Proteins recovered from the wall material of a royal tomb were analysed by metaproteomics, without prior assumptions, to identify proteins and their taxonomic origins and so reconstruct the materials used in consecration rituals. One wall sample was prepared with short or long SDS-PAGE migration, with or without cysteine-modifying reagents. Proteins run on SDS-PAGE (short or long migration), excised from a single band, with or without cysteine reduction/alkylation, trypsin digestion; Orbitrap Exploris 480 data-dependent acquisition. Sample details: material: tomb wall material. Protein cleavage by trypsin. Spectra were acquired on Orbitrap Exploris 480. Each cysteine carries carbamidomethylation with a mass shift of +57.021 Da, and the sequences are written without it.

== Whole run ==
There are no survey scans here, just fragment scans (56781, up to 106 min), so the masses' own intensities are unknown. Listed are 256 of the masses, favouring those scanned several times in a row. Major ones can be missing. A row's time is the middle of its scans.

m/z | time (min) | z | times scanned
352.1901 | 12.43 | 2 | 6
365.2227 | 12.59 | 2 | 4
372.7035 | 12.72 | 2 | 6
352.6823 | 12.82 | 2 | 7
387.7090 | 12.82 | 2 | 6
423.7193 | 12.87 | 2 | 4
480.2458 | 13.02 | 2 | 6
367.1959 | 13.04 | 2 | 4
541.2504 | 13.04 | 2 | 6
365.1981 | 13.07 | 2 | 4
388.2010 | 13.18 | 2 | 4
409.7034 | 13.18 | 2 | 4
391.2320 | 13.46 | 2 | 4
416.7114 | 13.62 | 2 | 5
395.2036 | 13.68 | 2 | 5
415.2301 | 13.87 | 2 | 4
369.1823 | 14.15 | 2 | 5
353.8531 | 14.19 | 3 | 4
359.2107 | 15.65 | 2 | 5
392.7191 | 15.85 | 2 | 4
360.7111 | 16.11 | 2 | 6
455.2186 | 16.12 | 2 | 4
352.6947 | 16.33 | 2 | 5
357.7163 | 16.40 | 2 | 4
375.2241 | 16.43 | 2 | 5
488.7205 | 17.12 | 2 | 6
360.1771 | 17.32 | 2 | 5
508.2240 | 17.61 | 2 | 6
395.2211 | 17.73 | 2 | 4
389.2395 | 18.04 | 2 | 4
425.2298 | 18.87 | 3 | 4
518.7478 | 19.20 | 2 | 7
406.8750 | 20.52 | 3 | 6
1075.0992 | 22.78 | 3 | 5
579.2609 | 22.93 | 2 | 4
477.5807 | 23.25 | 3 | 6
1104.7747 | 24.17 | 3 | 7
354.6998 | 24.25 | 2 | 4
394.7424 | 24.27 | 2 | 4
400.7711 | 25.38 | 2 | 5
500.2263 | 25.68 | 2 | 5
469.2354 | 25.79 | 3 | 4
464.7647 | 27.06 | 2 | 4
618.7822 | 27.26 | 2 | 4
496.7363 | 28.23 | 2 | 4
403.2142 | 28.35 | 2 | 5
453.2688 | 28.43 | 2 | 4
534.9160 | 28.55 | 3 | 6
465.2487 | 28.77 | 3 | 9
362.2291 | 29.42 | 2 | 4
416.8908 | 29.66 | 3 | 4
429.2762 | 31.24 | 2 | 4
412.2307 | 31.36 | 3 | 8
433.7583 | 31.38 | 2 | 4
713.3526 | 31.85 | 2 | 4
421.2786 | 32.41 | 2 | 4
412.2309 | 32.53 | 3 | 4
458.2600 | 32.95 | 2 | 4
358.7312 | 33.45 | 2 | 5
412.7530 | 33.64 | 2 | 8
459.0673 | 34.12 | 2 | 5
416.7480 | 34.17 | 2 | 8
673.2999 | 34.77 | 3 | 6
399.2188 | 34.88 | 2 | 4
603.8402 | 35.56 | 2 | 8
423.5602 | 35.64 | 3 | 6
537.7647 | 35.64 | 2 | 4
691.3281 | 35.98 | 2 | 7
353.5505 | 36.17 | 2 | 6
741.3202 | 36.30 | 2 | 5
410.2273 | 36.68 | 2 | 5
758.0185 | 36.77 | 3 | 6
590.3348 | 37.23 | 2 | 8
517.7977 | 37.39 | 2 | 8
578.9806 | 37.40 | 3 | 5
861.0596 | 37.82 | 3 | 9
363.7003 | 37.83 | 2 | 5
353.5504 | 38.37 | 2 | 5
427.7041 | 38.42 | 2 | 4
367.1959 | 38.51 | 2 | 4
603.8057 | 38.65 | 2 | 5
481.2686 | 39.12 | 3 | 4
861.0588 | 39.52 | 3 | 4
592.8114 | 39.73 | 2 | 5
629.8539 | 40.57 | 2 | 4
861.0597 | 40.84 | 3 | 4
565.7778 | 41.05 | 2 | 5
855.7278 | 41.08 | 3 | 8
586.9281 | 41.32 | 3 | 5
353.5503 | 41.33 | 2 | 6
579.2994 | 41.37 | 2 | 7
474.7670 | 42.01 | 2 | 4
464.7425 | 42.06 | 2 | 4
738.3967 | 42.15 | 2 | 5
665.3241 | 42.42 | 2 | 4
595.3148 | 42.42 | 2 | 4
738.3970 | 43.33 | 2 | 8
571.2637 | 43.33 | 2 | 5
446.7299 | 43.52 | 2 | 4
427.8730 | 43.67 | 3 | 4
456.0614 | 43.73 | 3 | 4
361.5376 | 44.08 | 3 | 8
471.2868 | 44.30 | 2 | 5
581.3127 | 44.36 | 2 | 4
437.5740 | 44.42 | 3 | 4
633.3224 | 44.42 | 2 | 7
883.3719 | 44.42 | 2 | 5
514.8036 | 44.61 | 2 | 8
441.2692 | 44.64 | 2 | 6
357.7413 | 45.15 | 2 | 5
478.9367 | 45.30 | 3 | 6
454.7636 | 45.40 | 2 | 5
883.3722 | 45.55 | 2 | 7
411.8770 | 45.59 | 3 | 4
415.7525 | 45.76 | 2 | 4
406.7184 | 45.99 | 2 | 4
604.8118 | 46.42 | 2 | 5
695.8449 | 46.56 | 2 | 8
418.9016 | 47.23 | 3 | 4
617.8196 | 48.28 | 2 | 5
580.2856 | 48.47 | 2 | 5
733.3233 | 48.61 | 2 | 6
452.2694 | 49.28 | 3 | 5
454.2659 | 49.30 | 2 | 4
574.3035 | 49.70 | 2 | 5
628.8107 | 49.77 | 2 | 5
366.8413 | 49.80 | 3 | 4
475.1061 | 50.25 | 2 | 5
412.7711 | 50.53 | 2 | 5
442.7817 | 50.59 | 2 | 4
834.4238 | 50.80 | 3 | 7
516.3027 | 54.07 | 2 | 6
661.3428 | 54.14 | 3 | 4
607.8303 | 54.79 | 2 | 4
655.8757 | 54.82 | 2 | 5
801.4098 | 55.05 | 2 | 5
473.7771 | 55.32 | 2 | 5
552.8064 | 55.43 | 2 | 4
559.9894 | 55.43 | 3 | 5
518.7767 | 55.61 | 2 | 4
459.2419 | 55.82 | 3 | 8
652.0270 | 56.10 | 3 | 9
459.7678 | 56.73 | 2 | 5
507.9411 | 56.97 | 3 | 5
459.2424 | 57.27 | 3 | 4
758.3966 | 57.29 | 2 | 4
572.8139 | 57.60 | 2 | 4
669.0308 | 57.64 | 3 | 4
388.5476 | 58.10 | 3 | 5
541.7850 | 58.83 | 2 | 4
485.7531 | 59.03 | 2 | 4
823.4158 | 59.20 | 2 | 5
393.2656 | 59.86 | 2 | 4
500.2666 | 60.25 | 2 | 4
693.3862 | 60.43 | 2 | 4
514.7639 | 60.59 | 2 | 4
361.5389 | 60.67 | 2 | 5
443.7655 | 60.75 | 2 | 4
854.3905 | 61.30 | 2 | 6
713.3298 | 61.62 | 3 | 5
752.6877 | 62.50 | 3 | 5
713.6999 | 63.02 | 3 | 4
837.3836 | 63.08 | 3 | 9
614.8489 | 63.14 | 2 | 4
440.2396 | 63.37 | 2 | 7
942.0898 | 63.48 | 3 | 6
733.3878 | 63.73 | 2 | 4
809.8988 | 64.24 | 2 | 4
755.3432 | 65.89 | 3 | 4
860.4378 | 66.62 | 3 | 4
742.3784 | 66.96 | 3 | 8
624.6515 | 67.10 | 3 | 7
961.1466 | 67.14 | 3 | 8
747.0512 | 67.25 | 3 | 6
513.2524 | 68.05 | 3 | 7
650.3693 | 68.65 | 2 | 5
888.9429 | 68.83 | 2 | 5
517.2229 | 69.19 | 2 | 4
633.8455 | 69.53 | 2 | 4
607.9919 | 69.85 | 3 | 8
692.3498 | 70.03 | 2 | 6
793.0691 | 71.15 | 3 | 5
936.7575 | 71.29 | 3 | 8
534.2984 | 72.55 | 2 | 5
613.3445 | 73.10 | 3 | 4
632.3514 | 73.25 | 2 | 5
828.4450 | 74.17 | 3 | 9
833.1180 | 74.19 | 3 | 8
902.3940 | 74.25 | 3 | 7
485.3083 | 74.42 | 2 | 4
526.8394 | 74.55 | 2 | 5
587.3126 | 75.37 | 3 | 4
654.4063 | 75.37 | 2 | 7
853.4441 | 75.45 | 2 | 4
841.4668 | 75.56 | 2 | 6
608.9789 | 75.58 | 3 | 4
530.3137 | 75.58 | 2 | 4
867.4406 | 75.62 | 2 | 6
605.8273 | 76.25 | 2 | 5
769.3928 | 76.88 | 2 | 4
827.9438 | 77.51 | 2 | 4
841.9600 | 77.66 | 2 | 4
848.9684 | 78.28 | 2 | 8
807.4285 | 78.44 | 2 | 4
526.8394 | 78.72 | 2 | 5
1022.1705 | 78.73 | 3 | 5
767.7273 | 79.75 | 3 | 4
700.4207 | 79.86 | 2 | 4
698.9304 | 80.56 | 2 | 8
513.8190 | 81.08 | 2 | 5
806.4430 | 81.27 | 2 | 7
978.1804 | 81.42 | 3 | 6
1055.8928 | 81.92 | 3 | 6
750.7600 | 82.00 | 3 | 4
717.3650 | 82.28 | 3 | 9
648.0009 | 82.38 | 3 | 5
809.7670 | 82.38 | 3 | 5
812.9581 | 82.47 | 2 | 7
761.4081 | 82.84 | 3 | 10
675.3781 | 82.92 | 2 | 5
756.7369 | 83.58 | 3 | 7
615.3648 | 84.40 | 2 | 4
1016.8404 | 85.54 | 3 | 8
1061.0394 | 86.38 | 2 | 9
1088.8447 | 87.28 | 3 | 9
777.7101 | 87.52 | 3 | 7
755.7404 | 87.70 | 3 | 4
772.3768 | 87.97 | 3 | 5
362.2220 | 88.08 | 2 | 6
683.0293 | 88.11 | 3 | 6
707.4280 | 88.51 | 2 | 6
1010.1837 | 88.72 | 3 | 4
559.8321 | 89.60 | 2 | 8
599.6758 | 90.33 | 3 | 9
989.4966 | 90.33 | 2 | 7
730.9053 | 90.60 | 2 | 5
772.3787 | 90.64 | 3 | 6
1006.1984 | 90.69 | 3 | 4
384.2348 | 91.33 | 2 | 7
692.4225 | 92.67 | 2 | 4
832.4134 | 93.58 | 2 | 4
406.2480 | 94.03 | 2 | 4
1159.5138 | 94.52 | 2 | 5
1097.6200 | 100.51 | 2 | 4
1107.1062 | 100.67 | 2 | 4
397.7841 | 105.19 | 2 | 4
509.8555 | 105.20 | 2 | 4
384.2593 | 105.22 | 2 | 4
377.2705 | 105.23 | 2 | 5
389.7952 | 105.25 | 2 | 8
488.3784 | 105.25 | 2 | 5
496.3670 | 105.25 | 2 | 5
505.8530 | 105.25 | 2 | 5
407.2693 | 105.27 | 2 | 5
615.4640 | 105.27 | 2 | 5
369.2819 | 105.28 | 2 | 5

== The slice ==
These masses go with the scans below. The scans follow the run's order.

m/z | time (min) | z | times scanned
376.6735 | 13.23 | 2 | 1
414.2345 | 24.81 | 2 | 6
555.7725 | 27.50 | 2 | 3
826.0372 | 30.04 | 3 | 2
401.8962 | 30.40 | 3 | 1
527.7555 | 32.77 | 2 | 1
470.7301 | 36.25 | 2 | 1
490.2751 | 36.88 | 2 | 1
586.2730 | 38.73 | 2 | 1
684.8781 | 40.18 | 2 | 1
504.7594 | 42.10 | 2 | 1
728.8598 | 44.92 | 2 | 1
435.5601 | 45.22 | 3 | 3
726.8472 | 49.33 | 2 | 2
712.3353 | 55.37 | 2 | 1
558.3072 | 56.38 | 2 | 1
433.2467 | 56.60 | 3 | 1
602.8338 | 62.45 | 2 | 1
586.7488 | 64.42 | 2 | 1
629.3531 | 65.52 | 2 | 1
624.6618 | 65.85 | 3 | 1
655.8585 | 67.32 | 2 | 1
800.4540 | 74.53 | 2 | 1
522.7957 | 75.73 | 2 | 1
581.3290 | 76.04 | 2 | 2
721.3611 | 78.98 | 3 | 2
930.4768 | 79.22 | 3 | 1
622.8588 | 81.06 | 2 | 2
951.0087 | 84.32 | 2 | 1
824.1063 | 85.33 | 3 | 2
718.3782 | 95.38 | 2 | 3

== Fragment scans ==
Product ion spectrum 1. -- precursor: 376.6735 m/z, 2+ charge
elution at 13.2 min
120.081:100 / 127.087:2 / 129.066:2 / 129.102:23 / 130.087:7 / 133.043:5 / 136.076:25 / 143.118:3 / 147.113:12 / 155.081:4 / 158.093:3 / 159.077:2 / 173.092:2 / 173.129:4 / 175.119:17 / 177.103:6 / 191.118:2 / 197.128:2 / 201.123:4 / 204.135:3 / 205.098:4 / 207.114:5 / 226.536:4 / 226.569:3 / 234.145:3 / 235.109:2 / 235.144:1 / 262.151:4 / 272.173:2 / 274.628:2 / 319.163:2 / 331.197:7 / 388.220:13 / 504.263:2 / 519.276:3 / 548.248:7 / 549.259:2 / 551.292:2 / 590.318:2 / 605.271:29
Explained peaks: 147.113 = y1 +K; 234.145 = y2 +S; 331.197 = y3 +P; 388.220 = y4 +G; 548.248 = y5 +C; 274.628 = y5 2+; 605.271 = y6 +G; 205.098 = b2 +FG; 129.102 = y1-H2O; 130.087 = y1-NH3; 177.103 = a2; 127.087 = internal-GP-CO; 155.081 = internal-GP; 120.081 = immonium F; 133.043 = immonium C(cam)
Peptide matches:
1. FGCGPSK, probability 99%

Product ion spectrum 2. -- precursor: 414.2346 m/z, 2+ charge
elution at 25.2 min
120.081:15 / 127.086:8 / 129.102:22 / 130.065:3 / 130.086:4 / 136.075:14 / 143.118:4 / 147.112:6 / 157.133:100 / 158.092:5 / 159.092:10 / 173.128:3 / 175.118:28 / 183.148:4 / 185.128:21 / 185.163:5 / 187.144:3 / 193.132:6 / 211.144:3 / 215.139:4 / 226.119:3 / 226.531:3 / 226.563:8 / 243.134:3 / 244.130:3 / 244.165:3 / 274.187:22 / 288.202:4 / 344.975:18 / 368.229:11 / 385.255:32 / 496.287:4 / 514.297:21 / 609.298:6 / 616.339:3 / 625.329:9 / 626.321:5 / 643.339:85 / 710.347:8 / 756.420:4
Explained peaks: 175.118 = y1 +R; 288.202 = y2 +L; 385.255 = y3 +P; 514.297 = y4 +E; 643.339 = y5 +E; 756.420 = y6 +I; 185.128 = b2 +AI; 158.092 = y1-NH3; 368.229 = y3-NH3; 496.287 = y4-H2O; 625.329 = y5-H2O; 157.133 = a2; 183.148 = internal-PL-CO; 211.144 = internal-PL; 215.139 = internal-IE-CO; 243.134 = internal-IE
Peptide matches:
1. AIEEPLR, probability 90%

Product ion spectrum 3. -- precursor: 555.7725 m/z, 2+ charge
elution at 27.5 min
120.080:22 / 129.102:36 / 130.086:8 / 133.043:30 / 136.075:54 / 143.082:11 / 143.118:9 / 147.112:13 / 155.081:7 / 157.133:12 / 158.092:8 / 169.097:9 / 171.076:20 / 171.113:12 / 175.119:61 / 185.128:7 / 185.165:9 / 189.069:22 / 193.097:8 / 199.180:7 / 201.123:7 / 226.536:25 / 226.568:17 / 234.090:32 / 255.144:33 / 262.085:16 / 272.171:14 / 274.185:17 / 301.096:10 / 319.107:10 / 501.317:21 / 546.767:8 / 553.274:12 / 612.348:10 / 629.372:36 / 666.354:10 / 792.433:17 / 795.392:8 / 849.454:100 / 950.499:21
Explained peaks: 175.119 = y1 +R; 274.185 = y2 +V; 501.317 = y4 +NI; 629.372 = y5 +Q; 792.433 = y6 +Y; 849.454 = y7 +G; 950.499 = y8 +T; 262.085 = b2 +CT; 319.107 = b3 +G; 158.092 = y1-NH3; 612.348 = y5-NH3; 301.096 = b3-H2O; 133.043 = a1; 234.090 = a2; 546.767 = prec-H2O 2+; 136.075 = immonium Y
Peptide matches:
1. CTGYQNIVR, probability 99%

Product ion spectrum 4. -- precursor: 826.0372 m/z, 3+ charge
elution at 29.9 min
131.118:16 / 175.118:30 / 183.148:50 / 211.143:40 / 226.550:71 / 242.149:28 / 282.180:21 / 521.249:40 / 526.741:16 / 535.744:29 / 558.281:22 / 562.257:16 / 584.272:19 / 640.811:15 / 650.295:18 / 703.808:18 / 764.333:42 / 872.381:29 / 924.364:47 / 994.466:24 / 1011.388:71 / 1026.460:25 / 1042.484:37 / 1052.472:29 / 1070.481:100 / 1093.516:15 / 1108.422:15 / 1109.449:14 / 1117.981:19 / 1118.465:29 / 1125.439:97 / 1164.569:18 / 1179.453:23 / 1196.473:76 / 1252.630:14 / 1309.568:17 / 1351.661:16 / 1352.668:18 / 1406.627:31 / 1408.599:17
Explained peaks: 175.118 = y1 +R; 521.249 = y4 +SCV; 650.295 = y5 +E; 764.333 = y6 +N; 924.364 = y7 +C; 1011.388 = y8 +S; 1125.439 = y9 +N; 1196.473 = y10 +A; 1309.568 = y11 +L; 1406.627 = y12 +P; 703.808 = y12 2+; 1117.981 = y19 2+; 242.149 = b2 +LQ; 558.281 = b4 +CR; 872.381 = b7 +PCG; 1070.481 = b9 +PT; 535.744 = b9 2+; 584.272 = b10 2+ +P; 640.811 = b11 2+ +L; 1351.661 = b12 +A; 1108.422 = y9-NH3; 1179.453 = y10-NH3; 1109.449 = y19-NH3 2+; 1052.472 = b9-H2O; 526.741 = b9-H2O 2+; 1042.484 = a9; 183.148 = internal-PL-CO; 211.143 = internal-PL; 282.180 = internal-PLA; 1352.668 = b12 M+1
Peptide matches:
1. LQCRPCGPTPLANSCNESCVR, probability 99%

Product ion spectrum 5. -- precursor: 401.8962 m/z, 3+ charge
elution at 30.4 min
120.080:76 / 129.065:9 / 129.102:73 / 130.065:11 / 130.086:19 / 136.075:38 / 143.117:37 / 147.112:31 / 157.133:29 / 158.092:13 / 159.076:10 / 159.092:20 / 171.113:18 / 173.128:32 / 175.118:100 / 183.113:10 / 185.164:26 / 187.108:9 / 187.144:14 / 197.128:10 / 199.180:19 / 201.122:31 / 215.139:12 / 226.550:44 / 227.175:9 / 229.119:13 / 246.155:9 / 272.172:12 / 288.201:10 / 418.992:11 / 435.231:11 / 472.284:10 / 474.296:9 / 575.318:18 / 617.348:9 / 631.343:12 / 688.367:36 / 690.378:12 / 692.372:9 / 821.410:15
Explained peaks: 175.118 = y1 +R; 435.231 = y3 +PY; 692.372 = y5 +EK; 821.410 = y6 +E; 171.113 = b2 +LG; 158.092 = y1-NH3; 143.117 = a2; 136.075 = immonium Y
Peptide matches:
1. LGLVEEKPYR, probability 99%

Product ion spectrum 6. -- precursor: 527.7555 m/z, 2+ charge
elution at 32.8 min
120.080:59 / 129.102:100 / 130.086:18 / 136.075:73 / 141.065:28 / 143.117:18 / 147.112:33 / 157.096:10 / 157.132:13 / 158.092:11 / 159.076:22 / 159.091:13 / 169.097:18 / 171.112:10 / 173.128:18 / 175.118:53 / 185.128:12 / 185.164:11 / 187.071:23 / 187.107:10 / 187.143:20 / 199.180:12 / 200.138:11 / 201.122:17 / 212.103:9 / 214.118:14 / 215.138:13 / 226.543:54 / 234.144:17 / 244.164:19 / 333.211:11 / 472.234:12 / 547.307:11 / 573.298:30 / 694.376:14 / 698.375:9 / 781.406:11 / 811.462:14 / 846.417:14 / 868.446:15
Explained peaks: 147.112 = y1 +K; 234.144 = y2 +S; 333.211 = y3 +V; 547.307 = y5 +DV; 694.376 = y6 +F; 781.406 = y7 +S; 868.446 = y8 +S; 187.071 = b2 +AD; 129.102 = y1-H2O; 130.086 = y1-NH3; 159.076 = a2; 120.080 = immonium F
Peptide matches:
1. ADSSFDVVSK, probability 99%

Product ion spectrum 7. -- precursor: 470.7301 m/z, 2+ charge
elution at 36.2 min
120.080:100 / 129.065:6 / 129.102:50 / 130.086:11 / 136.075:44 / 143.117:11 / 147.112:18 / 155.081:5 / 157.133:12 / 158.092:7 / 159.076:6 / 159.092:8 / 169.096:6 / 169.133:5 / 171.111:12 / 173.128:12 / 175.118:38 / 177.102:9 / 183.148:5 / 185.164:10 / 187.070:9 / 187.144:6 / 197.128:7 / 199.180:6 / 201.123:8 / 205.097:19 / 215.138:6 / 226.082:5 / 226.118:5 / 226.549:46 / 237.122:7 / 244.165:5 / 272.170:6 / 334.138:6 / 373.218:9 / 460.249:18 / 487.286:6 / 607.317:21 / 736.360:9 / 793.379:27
Explained peaks: 175.118 = y1 +R; 373.218 = y3 +PT; 460.249 = y4 +S; 607.317 = y5 +F; 736.360 = y6 +E; 793.379 = y7 +G; 205.097 = b2 +FG; 334.138 = b3 +E; 158.092 = y1-NH3; 177.102 = a2; 159.076 = internal-GE-CO; 187.070 = internal-GE; 120.080 = immonium F
Peptide matches:
1. FGEFSPTR, probability 99%

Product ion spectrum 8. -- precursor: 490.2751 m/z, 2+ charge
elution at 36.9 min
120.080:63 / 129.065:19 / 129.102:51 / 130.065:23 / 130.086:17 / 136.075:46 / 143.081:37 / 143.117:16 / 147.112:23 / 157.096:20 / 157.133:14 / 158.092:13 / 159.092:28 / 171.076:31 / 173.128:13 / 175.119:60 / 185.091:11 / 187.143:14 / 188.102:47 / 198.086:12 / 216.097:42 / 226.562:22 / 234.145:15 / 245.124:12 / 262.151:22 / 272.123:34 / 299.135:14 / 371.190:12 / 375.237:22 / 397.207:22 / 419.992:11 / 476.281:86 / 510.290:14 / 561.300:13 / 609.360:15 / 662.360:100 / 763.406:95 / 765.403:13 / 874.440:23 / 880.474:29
Explained peaks: 147.112 = y1 +K; 234.145 = y2 +S; 397.207 = y3 +Y; 510.290 = y4 +L; 609.360 = y5 +V; 880.474 = y8 +GDV; 157.096 = b2 +VG; 272.123 = b3 +D; 371.190 = b4 +V; 130.086 = y1-NH3; 129.102 = a2; 136.075 = immonium Y
Peptide matches:
1. VGDVVLYSK, probability 99%

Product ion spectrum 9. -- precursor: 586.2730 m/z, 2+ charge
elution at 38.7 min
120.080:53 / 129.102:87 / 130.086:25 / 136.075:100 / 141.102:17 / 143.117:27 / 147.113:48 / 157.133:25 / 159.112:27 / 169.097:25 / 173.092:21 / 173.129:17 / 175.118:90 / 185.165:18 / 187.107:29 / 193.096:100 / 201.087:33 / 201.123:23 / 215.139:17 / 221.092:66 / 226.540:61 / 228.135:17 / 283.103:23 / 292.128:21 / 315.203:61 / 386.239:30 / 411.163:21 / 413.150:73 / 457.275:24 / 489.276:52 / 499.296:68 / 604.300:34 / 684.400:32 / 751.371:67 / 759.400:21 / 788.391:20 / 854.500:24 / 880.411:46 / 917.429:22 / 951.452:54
Explained peaks: 175.118 = y1 +R; 489.276 = y5; 604.300 = y6 +D; 751.371 = y7 +F; 880.411 = y8 +E; 951.452 = y9 +A; 221.092 = b2 +GY; 292.128 = b3 +A; 193.096 = a2; 173.092 = internal-AE-CO; 201.087 = internal-AE; 228.135 = internal-GVA; 120.080 = immonium F; 136.075 = immonium Y
Peptide matches:
1. GYAEFDSGVAR, probability 99%

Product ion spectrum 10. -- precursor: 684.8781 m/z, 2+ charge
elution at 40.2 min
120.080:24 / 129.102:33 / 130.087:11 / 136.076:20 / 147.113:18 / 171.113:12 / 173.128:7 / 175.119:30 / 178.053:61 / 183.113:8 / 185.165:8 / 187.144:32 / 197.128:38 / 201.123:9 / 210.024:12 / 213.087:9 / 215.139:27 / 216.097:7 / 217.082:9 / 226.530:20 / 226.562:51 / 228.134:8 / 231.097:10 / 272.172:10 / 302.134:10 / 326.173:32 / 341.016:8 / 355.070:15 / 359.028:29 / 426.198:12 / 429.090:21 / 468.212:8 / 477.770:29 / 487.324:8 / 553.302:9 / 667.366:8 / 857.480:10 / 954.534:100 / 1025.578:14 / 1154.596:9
Explained peaks: 147.113 = y1 +K; 487.324 = y5; 857.480 = y10; 954.534 = y11 +P; 477.770 = y11 2+; 1025.578 = y12 +A; 1154.596 = y13 +E; 215.139 = b2 +LT; 129.102 = y1-H2O; 130.087 = y1-NH3; 197.128 = b2-H2O; 326.173 = b3-H2O; 187.144 = a2; 171.113 = internal-IG; 213.087 = internal-TE-H2O; 228.134 = internal-IGG; 231.097 = internal-TE; 302.134 = internal-TEA
Peptide matches:
1. LTEAPGNGAAIGGLK, probability 90%

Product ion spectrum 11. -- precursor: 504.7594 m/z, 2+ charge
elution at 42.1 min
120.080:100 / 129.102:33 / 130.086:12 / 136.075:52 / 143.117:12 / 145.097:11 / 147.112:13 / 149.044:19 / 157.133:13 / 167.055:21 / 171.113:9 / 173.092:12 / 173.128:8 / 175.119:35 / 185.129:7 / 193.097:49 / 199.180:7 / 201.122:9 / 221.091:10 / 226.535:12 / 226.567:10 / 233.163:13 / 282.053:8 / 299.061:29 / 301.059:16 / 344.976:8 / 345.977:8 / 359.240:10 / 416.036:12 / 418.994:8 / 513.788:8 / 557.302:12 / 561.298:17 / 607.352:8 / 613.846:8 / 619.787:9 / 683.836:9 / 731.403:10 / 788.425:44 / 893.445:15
Explained peaks: 175.119 = y1 +R; 359.240 = y3 +LA; 561.298 = y5 +SD; 731.403 = y7 +GL; 788.425 = y8 +G; 221.091 = b2 +GY; 193.097 = a2; 136.075 = immonium Y
Peptide matches:
1. GYGGLSDLAR, probability 50%
2. GYGGLSDIAR, probability 50%
The sequence fits with Ile and with Leu.

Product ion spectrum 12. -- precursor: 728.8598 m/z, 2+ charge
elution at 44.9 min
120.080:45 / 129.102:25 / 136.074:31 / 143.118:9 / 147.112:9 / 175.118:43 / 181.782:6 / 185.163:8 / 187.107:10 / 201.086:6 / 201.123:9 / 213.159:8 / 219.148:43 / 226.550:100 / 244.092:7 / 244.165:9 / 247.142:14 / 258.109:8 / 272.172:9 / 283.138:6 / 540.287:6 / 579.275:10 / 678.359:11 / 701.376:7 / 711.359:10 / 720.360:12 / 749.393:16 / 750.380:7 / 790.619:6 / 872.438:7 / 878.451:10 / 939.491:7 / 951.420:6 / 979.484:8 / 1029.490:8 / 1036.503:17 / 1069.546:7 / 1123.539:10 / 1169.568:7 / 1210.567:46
Explained peaks: 175.118 = y1 +R; 678.359 = y6; 749.393 = y7 +A; 979.484 = y9 +TE; 1036.503 = y10 +G; 1123.539 = y11 +S; 1210.567 = y12 +S; 247.142 = b2 +FV; 579.275 = b6; 219.148 = a2; 187.107 = internal-VS; 201.086 = internal-EA; 120.080 = immonium F
Peptide matches:
1. FVSSGTEATMSAIR, probability 99%

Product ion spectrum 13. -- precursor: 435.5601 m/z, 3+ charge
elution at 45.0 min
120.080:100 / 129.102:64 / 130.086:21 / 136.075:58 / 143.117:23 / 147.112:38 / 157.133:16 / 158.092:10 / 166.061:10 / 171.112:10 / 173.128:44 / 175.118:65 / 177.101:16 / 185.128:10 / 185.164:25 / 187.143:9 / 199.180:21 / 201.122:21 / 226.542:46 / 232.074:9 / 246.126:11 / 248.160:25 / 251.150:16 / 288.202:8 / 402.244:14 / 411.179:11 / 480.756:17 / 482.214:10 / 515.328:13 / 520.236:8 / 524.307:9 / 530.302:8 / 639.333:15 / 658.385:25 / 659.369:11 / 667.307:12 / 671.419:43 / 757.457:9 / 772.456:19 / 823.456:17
Explained peaks: 147.112 = y1 +K; 248.160 = y2 +T; 524.307 = y4 +YL; 639.333 = y5 +D; 823.456 = y7 +AI; 480.756 = y8 2+ +H; 232.074 = b2 +AC; 482.214 = b4 +LH; 129.102 = y1-H2O; 130.086 = y1-NH3; 411.179 = internal-CLH; 136.075 = immonium Y
Peptide matches:
1. ACLHAIDYLTK, probability 99%

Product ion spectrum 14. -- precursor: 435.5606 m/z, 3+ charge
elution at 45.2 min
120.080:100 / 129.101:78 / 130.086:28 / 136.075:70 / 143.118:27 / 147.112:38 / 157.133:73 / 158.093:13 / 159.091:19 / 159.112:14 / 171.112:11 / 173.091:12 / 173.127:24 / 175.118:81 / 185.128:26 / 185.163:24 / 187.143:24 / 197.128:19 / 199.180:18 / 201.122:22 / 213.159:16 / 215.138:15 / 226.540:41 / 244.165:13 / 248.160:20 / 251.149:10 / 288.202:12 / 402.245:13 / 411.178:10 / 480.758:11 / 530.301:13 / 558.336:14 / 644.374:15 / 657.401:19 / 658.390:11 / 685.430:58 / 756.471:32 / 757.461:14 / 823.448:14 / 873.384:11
Same precursor as scan 13 and at about the same time. Recurring here: scan 13's y1, y2, y7 and y8 2+.
Explained peaks: 147.112 = y1 +K; 248.160 = y2 +T; 823.448 = y7; 480.758 = y8 2+ +H; 129.101 = y1-H2O; 130.086 = y1-NH3; 136.075 = immonium Y
Peptide matches:
1. ACLHAIDYLTK, probability 90%

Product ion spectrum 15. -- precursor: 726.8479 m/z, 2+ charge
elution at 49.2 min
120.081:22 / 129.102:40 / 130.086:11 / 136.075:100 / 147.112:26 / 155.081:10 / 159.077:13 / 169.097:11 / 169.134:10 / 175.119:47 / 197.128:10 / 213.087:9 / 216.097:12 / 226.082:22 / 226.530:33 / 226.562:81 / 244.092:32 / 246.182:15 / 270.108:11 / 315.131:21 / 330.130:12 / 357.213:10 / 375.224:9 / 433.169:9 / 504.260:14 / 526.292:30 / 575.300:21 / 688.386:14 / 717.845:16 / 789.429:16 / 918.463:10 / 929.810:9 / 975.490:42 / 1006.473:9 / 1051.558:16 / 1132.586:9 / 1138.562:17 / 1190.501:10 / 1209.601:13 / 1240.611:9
Explained peaks: 147.112 = y1 +K; 246.182 = y2 +V; 375.224 = y3 +E; 504.260 = y4 +E; 575.300 = y5 +A; 688.386 = y6 +L; 789.429 = y7 +T; 918.463 = y8 +E; 975.490 = y9 +G; 1138.562 = y10 +Y; 1209.601 = y11 +A; 244.092 = b2 +QD; 315.131 = b3 +A; 129.102 = y1-H2O; 130.086 = y1-NH3; 357.213 = y3-H2O; 226.082 = b2-H2O; 1190.501 = b11-NH3; 216.097 = a2; 717.845 = prec-H2O 2+; 330.130 = internal-AEE; 136.075 = immonium Y
Peptide matches:
1. QDAYGETLAEEVK, probability 99%

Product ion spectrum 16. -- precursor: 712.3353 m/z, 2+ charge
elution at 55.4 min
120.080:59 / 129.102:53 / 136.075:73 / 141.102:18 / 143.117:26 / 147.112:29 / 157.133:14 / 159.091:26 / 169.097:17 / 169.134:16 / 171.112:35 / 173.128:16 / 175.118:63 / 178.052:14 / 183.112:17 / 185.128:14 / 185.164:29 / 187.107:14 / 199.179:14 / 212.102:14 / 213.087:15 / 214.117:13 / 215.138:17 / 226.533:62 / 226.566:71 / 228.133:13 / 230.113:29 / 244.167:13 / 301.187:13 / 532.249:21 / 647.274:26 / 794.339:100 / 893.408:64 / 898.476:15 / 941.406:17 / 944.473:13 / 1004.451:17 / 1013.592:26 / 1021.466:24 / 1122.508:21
Explained peaks: 175.118 = y1 +R; 532.249 = y4 +ENN; 647.274 = y5 +D; 794.339 = y6 +F; 893.408 = y7 +V; 1122.508 = y9 +TQ; 171.112 = b2 +LG; 1021.466 = b9; 1004.451 = b9-NH3; 143.117 = a2; 120.080 = immonium F
Peptide matches:
1. LGMTQVFDENNR, probability 99%

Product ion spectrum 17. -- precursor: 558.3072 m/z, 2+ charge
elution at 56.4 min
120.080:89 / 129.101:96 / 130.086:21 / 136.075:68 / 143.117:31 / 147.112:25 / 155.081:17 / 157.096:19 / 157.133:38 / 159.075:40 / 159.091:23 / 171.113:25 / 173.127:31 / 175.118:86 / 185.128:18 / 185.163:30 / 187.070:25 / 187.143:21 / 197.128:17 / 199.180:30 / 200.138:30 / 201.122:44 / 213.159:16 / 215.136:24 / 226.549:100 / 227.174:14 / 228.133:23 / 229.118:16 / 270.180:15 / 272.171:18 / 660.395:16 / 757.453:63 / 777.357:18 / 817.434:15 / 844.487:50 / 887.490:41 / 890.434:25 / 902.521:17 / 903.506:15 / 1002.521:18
Explained peaks: 175.118 = y1 +R; 887.490 = y9; 1002.521 = y10 +D; 229.118 = b2 +ID; 201.122 = a2
Peptide matches:
1. IDSGDLGVLAR, probability 55%
2. anything else, probability 45%

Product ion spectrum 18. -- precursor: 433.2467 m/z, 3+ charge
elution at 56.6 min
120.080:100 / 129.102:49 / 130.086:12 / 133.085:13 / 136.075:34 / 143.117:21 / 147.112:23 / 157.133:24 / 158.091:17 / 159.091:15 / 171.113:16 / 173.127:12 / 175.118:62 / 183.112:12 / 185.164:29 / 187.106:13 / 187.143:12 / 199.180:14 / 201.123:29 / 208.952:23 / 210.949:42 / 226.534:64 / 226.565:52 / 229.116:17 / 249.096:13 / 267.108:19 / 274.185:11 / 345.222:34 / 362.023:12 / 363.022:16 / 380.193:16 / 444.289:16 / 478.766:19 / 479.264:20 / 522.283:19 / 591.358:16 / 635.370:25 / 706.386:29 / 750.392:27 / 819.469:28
Explained peaks: no ion series assigned
Peptide matches: no peptide assigned

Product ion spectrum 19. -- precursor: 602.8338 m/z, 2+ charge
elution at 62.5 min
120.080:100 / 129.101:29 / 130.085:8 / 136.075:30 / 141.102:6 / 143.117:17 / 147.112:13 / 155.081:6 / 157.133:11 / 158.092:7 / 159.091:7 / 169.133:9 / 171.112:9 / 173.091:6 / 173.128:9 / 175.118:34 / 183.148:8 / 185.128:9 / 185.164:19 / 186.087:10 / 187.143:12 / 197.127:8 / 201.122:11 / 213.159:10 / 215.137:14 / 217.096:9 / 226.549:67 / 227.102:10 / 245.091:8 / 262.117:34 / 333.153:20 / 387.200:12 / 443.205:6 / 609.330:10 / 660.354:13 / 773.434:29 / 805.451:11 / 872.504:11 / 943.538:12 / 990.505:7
Explained peaks: 147.112 = y1 +K; 660.354 = y6; 773.434 = y7 +L; 872.504 = y8 +V; 943.538 = y9 +A; 262.117 = b2 +FN; 333.153 = b3 +A; 129.101 = y1-H2O; 130.085 = y1-NH3; 201.122 = y2-NH3; 245.091 = b2-NH3; 120.080 = immonium F
Peptide matches:
1. FNAVLAEELAK, probability 99%

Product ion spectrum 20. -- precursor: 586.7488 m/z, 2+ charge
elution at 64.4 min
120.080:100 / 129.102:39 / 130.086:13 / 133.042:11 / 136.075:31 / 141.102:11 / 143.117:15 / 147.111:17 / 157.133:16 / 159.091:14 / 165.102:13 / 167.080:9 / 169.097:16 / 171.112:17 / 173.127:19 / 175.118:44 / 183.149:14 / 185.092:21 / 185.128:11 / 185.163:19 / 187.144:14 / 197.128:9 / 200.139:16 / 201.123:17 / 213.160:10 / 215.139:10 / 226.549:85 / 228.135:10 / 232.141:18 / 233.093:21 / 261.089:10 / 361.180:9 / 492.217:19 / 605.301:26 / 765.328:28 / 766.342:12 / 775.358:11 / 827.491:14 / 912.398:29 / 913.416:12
Explained peaks: 175.118 = y1 +R; 232.141 = y2 +G; 361.180 = y3 +E; 492.217 = y4 +M; 605.301 = y5 +L; 765.328 = y6 +C; 912.398 = y7 +F; 261.089 = b2 +EM; 233.093 = a2; 120.080 = immonium F; 133.042 = immonium C(cam)
Peptide matches:
1. EMFCLMEGR, probability 99%

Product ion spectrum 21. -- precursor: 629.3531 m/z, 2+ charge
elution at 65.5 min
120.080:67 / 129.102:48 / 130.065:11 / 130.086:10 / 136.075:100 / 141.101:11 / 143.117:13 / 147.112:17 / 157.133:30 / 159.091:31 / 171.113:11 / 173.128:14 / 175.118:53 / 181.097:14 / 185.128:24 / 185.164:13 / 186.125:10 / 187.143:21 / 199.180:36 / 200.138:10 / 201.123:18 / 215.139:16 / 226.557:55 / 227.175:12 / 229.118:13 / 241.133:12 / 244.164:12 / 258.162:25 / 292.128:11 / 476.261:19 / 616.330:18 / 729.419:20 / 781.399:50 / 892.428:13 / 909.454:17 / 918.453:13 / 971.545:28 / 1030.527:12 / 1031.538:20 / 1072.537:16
Explained peaks: 175.118 = y1 +R; 616.330 = y6; 729.419 = y7 +I; 971.545 = y9 +EL; 258.162 = a2; 159.091 = immonium W
Peptide matches:
1. WVELIATTPAR as its M+1 isotope, probability 40%
2. RTSSLRSEPPK, probability 5%
3. anything else, probability 55%
More than one peptide fits the precursor and some of the fragments.

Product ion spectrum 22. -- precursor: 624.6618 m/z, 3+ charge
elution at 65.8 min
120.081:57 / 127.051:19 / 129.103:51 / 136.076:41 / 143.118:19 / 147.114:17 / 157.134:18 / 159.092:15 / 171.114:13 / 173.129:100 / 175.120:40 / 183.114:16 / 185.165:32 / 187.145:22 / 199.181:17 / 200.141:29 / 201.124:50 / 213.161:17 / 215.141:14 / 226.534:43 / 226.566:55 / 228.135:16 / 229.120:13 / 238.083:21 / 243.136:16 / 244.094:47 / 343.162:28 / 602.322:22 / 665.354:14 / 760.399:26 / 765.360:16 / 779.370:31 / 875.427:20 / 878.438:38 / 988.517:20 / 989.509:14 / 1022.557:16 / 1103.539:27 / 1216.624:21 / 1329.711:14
Explained peaks: 175.120 = y1 +R; 760.399 = y7; 875.427 = y8 +D; 988.517 = y9 +L; 1103.539 = y10 +D; 1216.624 = y11 +L; 1329.711 = y12 +L; 665.354 = y12 2+; 201.124 = b2 +TV; 183.114 = b2-H2O; 173.129 = a2; 343.162 = internal-VDQ
Peptide matches:
1. TVDQVLLDLDGTPDKSR, probability 99%

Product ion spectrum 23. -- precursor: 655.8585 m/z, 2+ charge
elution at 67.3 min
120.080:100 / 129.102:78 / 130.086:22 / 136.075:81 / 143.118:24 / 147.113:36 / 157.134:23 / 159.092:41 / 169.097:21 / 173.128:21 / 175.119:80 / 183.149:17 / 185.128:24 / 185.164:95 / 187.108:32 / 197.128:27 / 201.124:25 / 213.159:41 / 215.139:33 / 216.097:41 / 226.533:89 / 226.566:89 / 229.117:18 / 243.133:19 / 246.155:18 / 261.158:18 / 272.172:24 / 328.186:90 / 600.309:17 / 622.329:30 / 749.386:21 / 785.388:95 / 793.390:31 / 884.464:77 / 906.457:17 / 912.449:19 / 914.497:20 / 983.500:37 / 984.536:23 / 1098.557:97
Explained peaks: 175.119 = y1 +R; 622.329 = y5; 785.388 = y6 +Y; 884.464 = y7 +V; 1098.557 = y9 +DV; 213.159 = b2 +VL; 328.186 = b3 +D; 185.164 = a2; 201.124 = internal-LD-CO; 229.117 = internal-LD; 136.075 = immonium Y
Peptide matches:
1. VLDVVYYGNLR, probability 99%

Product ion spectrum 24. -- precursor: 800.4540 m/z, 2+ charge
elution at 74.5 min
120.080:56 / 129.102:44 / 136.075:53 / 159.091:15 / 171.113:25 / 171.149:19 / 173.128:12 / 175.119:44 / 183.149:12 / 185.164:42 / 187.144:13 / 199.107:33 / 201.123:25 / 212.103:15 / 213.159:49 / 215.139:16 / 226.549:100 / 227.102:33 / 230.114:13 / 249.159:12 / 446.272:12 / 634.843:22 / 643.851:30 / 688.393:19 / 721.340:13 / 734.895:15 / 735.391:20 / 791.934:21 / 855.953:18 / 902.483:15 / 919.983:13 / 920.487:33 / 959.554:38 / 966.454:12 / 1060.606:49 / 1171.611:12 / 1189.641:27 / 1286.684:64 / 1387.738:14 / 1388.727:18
Explained peaks: 175.119 = y1 +R; 446.272 = y4 +GIT; 688.393 = y6 +LE; 959.554 = y9 +GTI; 1060.606 = y10 +T; 1189.641 = y11 +E; 1286.684 = y12 +P; 643.851 = y12 2+; 1387.738 = y13 +T; 213.159 = b2 +IV; 1171.611 = y11-H2O; 634.843 = y12-H2O 2+; 734.895 = y14-H2O 2+; 735.391 = y14-NH3 2+; 185.164 = a2; 791.934 = prec-NH3 2+; 171.113 = internal-GI; 173.128 = internal-VT-CO; 187.144 = internal-TI-CO; 199.107 = internal-TP; 201.123 = internal-VT; 215.139 = internal-TI; 227.102 = internal-PE
Peptide matches:
1. IVTPETGTILEGITR, probability 99%

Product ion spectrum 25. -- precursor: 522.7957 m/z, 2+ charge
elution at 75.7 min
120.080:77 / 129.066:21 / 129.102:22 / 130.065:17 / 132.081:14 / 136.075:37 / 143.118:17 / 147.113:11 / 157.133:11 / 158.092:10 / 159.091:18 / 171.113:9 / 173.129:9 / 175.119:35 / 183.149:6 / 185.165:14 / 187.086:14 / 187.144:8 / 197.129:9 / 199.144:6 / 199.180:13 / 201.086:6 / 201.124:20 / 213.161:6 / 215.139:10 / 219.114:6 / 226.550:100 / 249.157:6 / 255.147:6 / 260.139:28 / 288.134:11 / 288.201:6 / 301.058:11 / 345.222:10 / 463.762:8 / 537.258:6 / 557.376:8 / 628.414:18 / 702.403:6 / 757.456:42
Explained peaks: 175.119 = y1 +R; 288.201 = y2 +L; 345.222 = y3 +G; 557.376 = y5 +LV; 628.414 = y6 +A; 757.456 = y7 +E; 288.134 = b2 +TW; 158.092 = y1-NH3; 463.762 = y8-NH3 2+; 260.139 = a2; 159.091 = immonium W
Peptide matches:
1. TWEALVGLR, probability 99%

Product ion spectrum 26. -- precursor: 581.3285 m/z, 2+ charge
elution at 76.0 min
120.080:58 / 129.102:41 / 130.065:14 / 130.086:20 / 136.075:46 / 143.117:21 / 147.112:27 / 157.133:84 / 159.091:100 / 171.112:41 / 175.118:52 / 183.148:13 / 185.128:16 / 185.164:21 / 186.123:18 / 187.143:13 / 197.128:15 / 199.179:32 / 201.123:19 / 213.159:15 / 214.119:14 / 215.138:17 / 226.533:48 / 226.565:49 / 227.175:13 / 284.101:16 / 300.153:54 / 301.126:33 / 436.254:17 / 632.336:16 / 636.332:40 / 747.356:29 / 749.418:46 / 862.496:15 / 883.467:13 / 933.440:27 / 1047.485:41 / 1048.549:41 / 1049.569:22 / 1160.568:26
Explained peaks: 147.112 = y1 +K; 436.254 = y4 +AFA; 636.332 = y6 +AE; 749.418 = y7 +L; 862.496 = y8 +I; 171.112 = b2 +IG; 300.153 = b3 +E; 129.102 = y1-H2O; 130.086 = y1-NH3; 201.123 = y2-NH3; 143.117 = a2; 120.080 = immonium F
Peptide matches:
1. IGEILAEAFAK, probability 99%
Probable co-eluting peptide: AIWNVINWENVTER (3+), giving 175.118 = y1; 185.128 = b2; 747.356 = y6; 933.440 = y7; 1047.485 = y8; 1160.568 = y9

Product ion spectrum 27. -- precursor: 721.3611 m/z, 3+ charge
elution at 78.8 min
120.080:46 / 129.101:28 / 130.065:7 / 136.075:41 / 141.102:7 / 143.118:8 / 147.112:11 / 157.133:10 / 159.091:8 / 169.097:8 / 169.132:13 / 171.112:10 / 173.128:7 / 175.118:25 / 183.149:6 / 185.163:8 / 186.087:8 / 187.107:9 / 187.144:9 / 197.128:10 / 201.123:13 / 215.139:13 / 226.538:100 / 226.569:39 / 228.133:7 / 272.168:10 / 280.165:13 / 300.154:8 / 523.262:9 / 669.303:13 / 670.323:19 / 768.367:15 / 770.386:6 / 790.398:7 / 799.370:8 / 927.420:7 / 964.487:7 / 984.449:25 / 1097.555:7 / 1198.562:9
Explained peaks: 175.118 = y1 +R; 523.262 = y5; 670.323 = y6 +F; 799.370 = y7 +E; 927.420 = y8 +Q; 984.449 = y9 +G; 1097.555 = y10 +L; 1198.562 = y11 +T; 669.303 = b6; 768.367 = b7 +V; 964.487 = b9 +PV; 120.080 = immonium F; 136.075 = immonium Y
Peptide matches:
1. THLMDAVPVTLGQEFGGYAR, probability 98%

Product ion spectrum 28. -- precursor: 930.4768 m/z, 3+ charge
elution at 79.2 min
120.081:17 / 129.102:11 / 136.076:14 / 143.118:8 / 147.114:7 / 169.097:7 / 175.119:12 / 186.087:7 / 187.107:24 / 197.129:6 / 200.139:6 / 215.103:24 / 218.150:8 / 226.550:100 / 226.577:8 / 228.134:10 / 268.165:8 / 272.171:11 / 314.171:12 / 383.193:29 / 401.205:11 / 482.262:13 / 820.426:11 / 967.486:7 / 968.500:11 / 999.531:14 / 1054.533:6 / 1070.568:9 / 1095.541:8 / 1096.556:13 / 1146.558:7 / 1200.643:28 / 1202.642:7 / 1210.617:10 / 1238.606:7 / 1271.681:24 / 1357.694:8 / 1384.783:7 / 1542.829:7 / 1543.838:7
Explained peaks: 147.114 = y1 +K; 218.150 = y2 +A; 1200.643 = y11; 1271.681 = y12 +A; 1384.783 = y13 +I; 1542.829 = y15 +SA; 1095.541 = y22 2+; 215.103 = b2 +DV; 314.171 = b3 +V; 401.205 = b4 +S; 129.102 = y1-H2O; 200.139 = y2-H2O; 383.193 = b4-H2O; 482.262 = b5-H2O; 187.107 = a2; 1543.838 = y15 M+1
Peptide matches:
1. DVVSVVADSGDTTSAIAPTEADKLIDAK as its M+1 isotope, probability 90%

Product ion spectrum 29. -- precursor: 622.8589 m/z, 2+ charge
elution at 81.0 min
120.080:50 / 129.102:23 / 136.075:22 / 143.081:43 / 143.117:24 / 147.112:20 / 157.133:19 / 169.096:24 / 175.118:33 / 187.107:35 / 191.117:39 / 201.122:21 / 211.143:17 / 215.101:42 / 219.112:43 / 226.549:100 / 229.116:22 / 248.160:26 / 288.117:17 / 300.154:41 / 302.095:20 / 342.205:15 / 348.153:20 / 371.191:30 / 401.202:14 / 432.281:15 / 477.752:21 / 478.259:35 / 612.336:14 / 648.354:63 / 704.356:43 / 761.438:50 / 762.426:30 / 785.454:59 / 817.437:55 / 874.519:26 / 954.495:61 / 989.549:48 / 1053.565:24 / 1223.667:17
Explained peaks: no ion series assigned
Peptide matches: none found

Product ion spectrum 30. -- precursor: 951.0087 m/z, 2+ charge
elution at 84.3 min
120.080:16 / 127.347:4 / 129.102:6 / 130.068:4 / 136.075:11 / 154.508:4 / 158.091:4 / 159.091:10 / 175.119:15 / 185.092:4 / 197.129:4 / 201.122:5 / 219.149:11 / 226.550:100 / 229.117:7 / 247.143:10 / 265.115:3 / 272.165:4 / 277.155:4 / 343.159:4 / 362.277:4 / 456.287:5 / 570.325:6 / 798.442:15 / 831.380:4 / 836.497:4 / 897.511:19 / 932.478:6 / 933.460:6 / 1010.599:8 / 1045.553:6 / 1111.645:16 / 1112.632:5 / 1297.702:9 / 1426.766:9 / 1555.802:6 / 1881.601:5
Explained peaks: 175.119 = y1 +R; 456.287 = y4 +PLA; 570.325 = y5 +N; 798.442 = y7 +EV; 897.511 = y8 +V; 1010.599 = y9 +L; 1111.645 = y10 +T; 1297.702 = y12 +DA; 1426.766 = y13 +E; 1555.802 = y14 +E; 247.143 = b2 +VF; 158.091 = y1-NH3; 219.149 = a2; 201.122 = internal-VE-CO; 229.117 = internal-VE; 343.159 = internal-EVN; 120.080 = immonium F
Peptide matches:
1. VFVEEDATLVEVNPLAR, probability 99%

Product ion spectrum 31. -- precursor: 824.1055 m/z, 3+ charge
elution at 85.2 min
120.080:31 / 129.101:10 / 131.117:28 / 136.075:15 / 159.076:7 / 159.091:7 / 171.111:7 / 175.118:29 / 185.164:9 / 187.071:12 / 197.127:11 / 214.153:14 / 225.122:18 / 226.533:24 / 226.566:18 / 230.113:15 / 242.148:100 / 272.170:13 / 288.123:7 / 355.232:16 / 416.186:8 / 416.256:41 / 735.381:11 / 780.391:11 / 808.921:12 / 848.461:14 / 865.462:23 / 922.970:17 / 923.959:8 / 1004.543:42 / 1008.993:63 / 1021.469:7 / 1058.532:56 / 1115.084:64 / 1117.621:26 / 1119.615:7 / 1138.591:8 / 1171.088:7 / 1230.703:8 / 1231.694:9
Explained peaks: 175.118 = y1 +R; 416.256 = y4 +GIA; 735.381 = y13 2+; 808.921 = y14 2+ +F; 865.462 = y15 2+ +L; 922.970 = y16 2+ +D; 1008.993 = y18 2+ +GD; 1058.532 = y19 2+ +V; 1115.084 = y20 2+ +I; 242.148 = b2 +LQ; 355.232 = b3 +I; 1138.591 = y10-NH3; 225.122 = b2-NH3; 214.153 = a2; 171.111 = internal-GI; 120.080 = immonium F
Peptide matches:
1. LQIVGDDLFVTNPERLEDGIAR, probability 90%

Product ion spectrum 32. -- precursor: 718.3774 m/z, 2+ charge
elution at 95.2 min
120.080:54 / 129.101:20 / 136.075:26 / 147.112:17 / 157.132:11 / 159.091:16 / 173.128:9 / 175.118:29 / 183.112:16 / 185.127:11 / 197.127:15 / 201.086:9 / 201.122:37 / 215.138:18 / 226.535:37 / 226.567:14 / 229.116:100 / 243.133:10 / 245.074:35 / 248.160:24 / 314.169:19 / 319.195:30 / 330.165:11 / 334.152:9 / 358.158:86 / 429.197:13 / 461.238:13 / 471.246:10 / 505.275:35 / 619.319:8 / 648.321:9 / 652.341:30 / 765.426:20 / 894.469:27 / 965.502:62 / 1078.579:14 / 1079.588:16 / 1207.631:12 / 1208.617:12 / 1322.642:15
Explained peaks: 147.112 = y1 +K; 248.160 = y2 +T; 319.195 = y3 +A; 505.275 = y4 +W; 652.341 = y5 +F; 765.426 = y6 +I; 894.469 = y7 +E; 965.502 = y8 +A; 1078.579 = y9 +I; 1207.631 = y10 +E; 1322.642 = y11 +D; 229.116 = b2 +ID; 358.158 = b3 +E; 471.246 = b4 +I; 129.101 = y1-H2O; 201.122 = a2; 330.165 = a3; 157.132 = internal-IA-CO; 185.127 = internal-IA; 201.086 = internal-AE; 215.138 = internal-EI-CO; 243.133 = internal-EI; 245.074 = internal-DE; 314.169 = internal-EIA; 334.152 = internal-FW; 429.197 = internal-DEIA; 461.238 = internal-AEIF; 120.080 = immonium F; 159.091 = immonium W; 1079.588 = y9 M+1
Peptide matches:
1. IDEIAEIFWATK, probability 99%

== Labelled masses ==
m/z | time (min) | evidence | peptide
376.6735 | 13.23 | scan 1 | FGCGPSK
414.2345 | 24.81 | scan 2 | AIEEPLR
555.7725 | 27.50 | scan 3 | CTGYQNIVR
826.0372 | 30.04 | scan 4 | LQCRPCGPTPLANSCNESCVR
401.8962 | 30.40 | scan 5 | LGLVEEKPYR
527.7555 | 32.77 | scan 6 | ADSSFDVVSK
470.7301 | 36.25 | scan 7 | FGEFSPTR
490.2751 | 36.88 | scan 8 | VGDVVLYSK
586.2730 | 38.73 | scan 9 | GYAEFDSGVAR
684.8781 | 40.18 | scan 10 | LTEAPGNGAAIGGLK
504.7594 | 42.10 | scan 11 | GYGGLSDLAR (I or L uncertain)
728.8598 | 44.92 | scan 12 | FVSSGTEATMSAIR
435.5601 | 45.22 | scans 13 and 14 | ACLHAIDYLTK
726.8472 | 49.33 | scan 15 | QDAYGETLAEEVK
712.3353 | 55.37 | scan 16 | LGMTQVFDENNR
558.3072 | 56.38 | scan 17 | IDSGDLGVLAR (uncertain)
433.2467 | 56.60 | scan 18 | not assigned
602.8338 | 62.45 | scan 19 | FNAVLAEELAK
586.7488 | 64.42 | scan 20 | EMFCLMEGR
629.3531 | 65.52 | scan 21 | WVELIATTPAR as its M+1 isotope (only a guess)
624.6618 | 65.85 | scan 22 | TVDQVLLDLDGTPDKSR
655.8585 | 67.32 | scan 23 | VLDVVYYGNLR
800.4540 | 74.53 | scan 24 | IVTPETGTILEGITR
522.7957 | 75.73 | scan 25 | TWEALVGLR
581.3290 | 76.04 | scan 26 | IGEILAEAFAK
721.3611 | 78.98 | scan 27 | THLMDAVPVTLGQEFGGYAR
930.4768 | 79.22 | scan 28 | DVVSVVADSGDTTSAIAPTEADKLIDAK as its M+1 isotope
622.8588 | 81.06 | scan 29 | not assigned
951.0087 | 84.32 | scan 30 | VFVEEDATLVEVNPLAR
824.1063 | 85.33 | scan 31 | LQIVGDDLFVTNPERLEDGIAR
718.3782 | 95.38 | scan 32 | IDEIAEIFWATK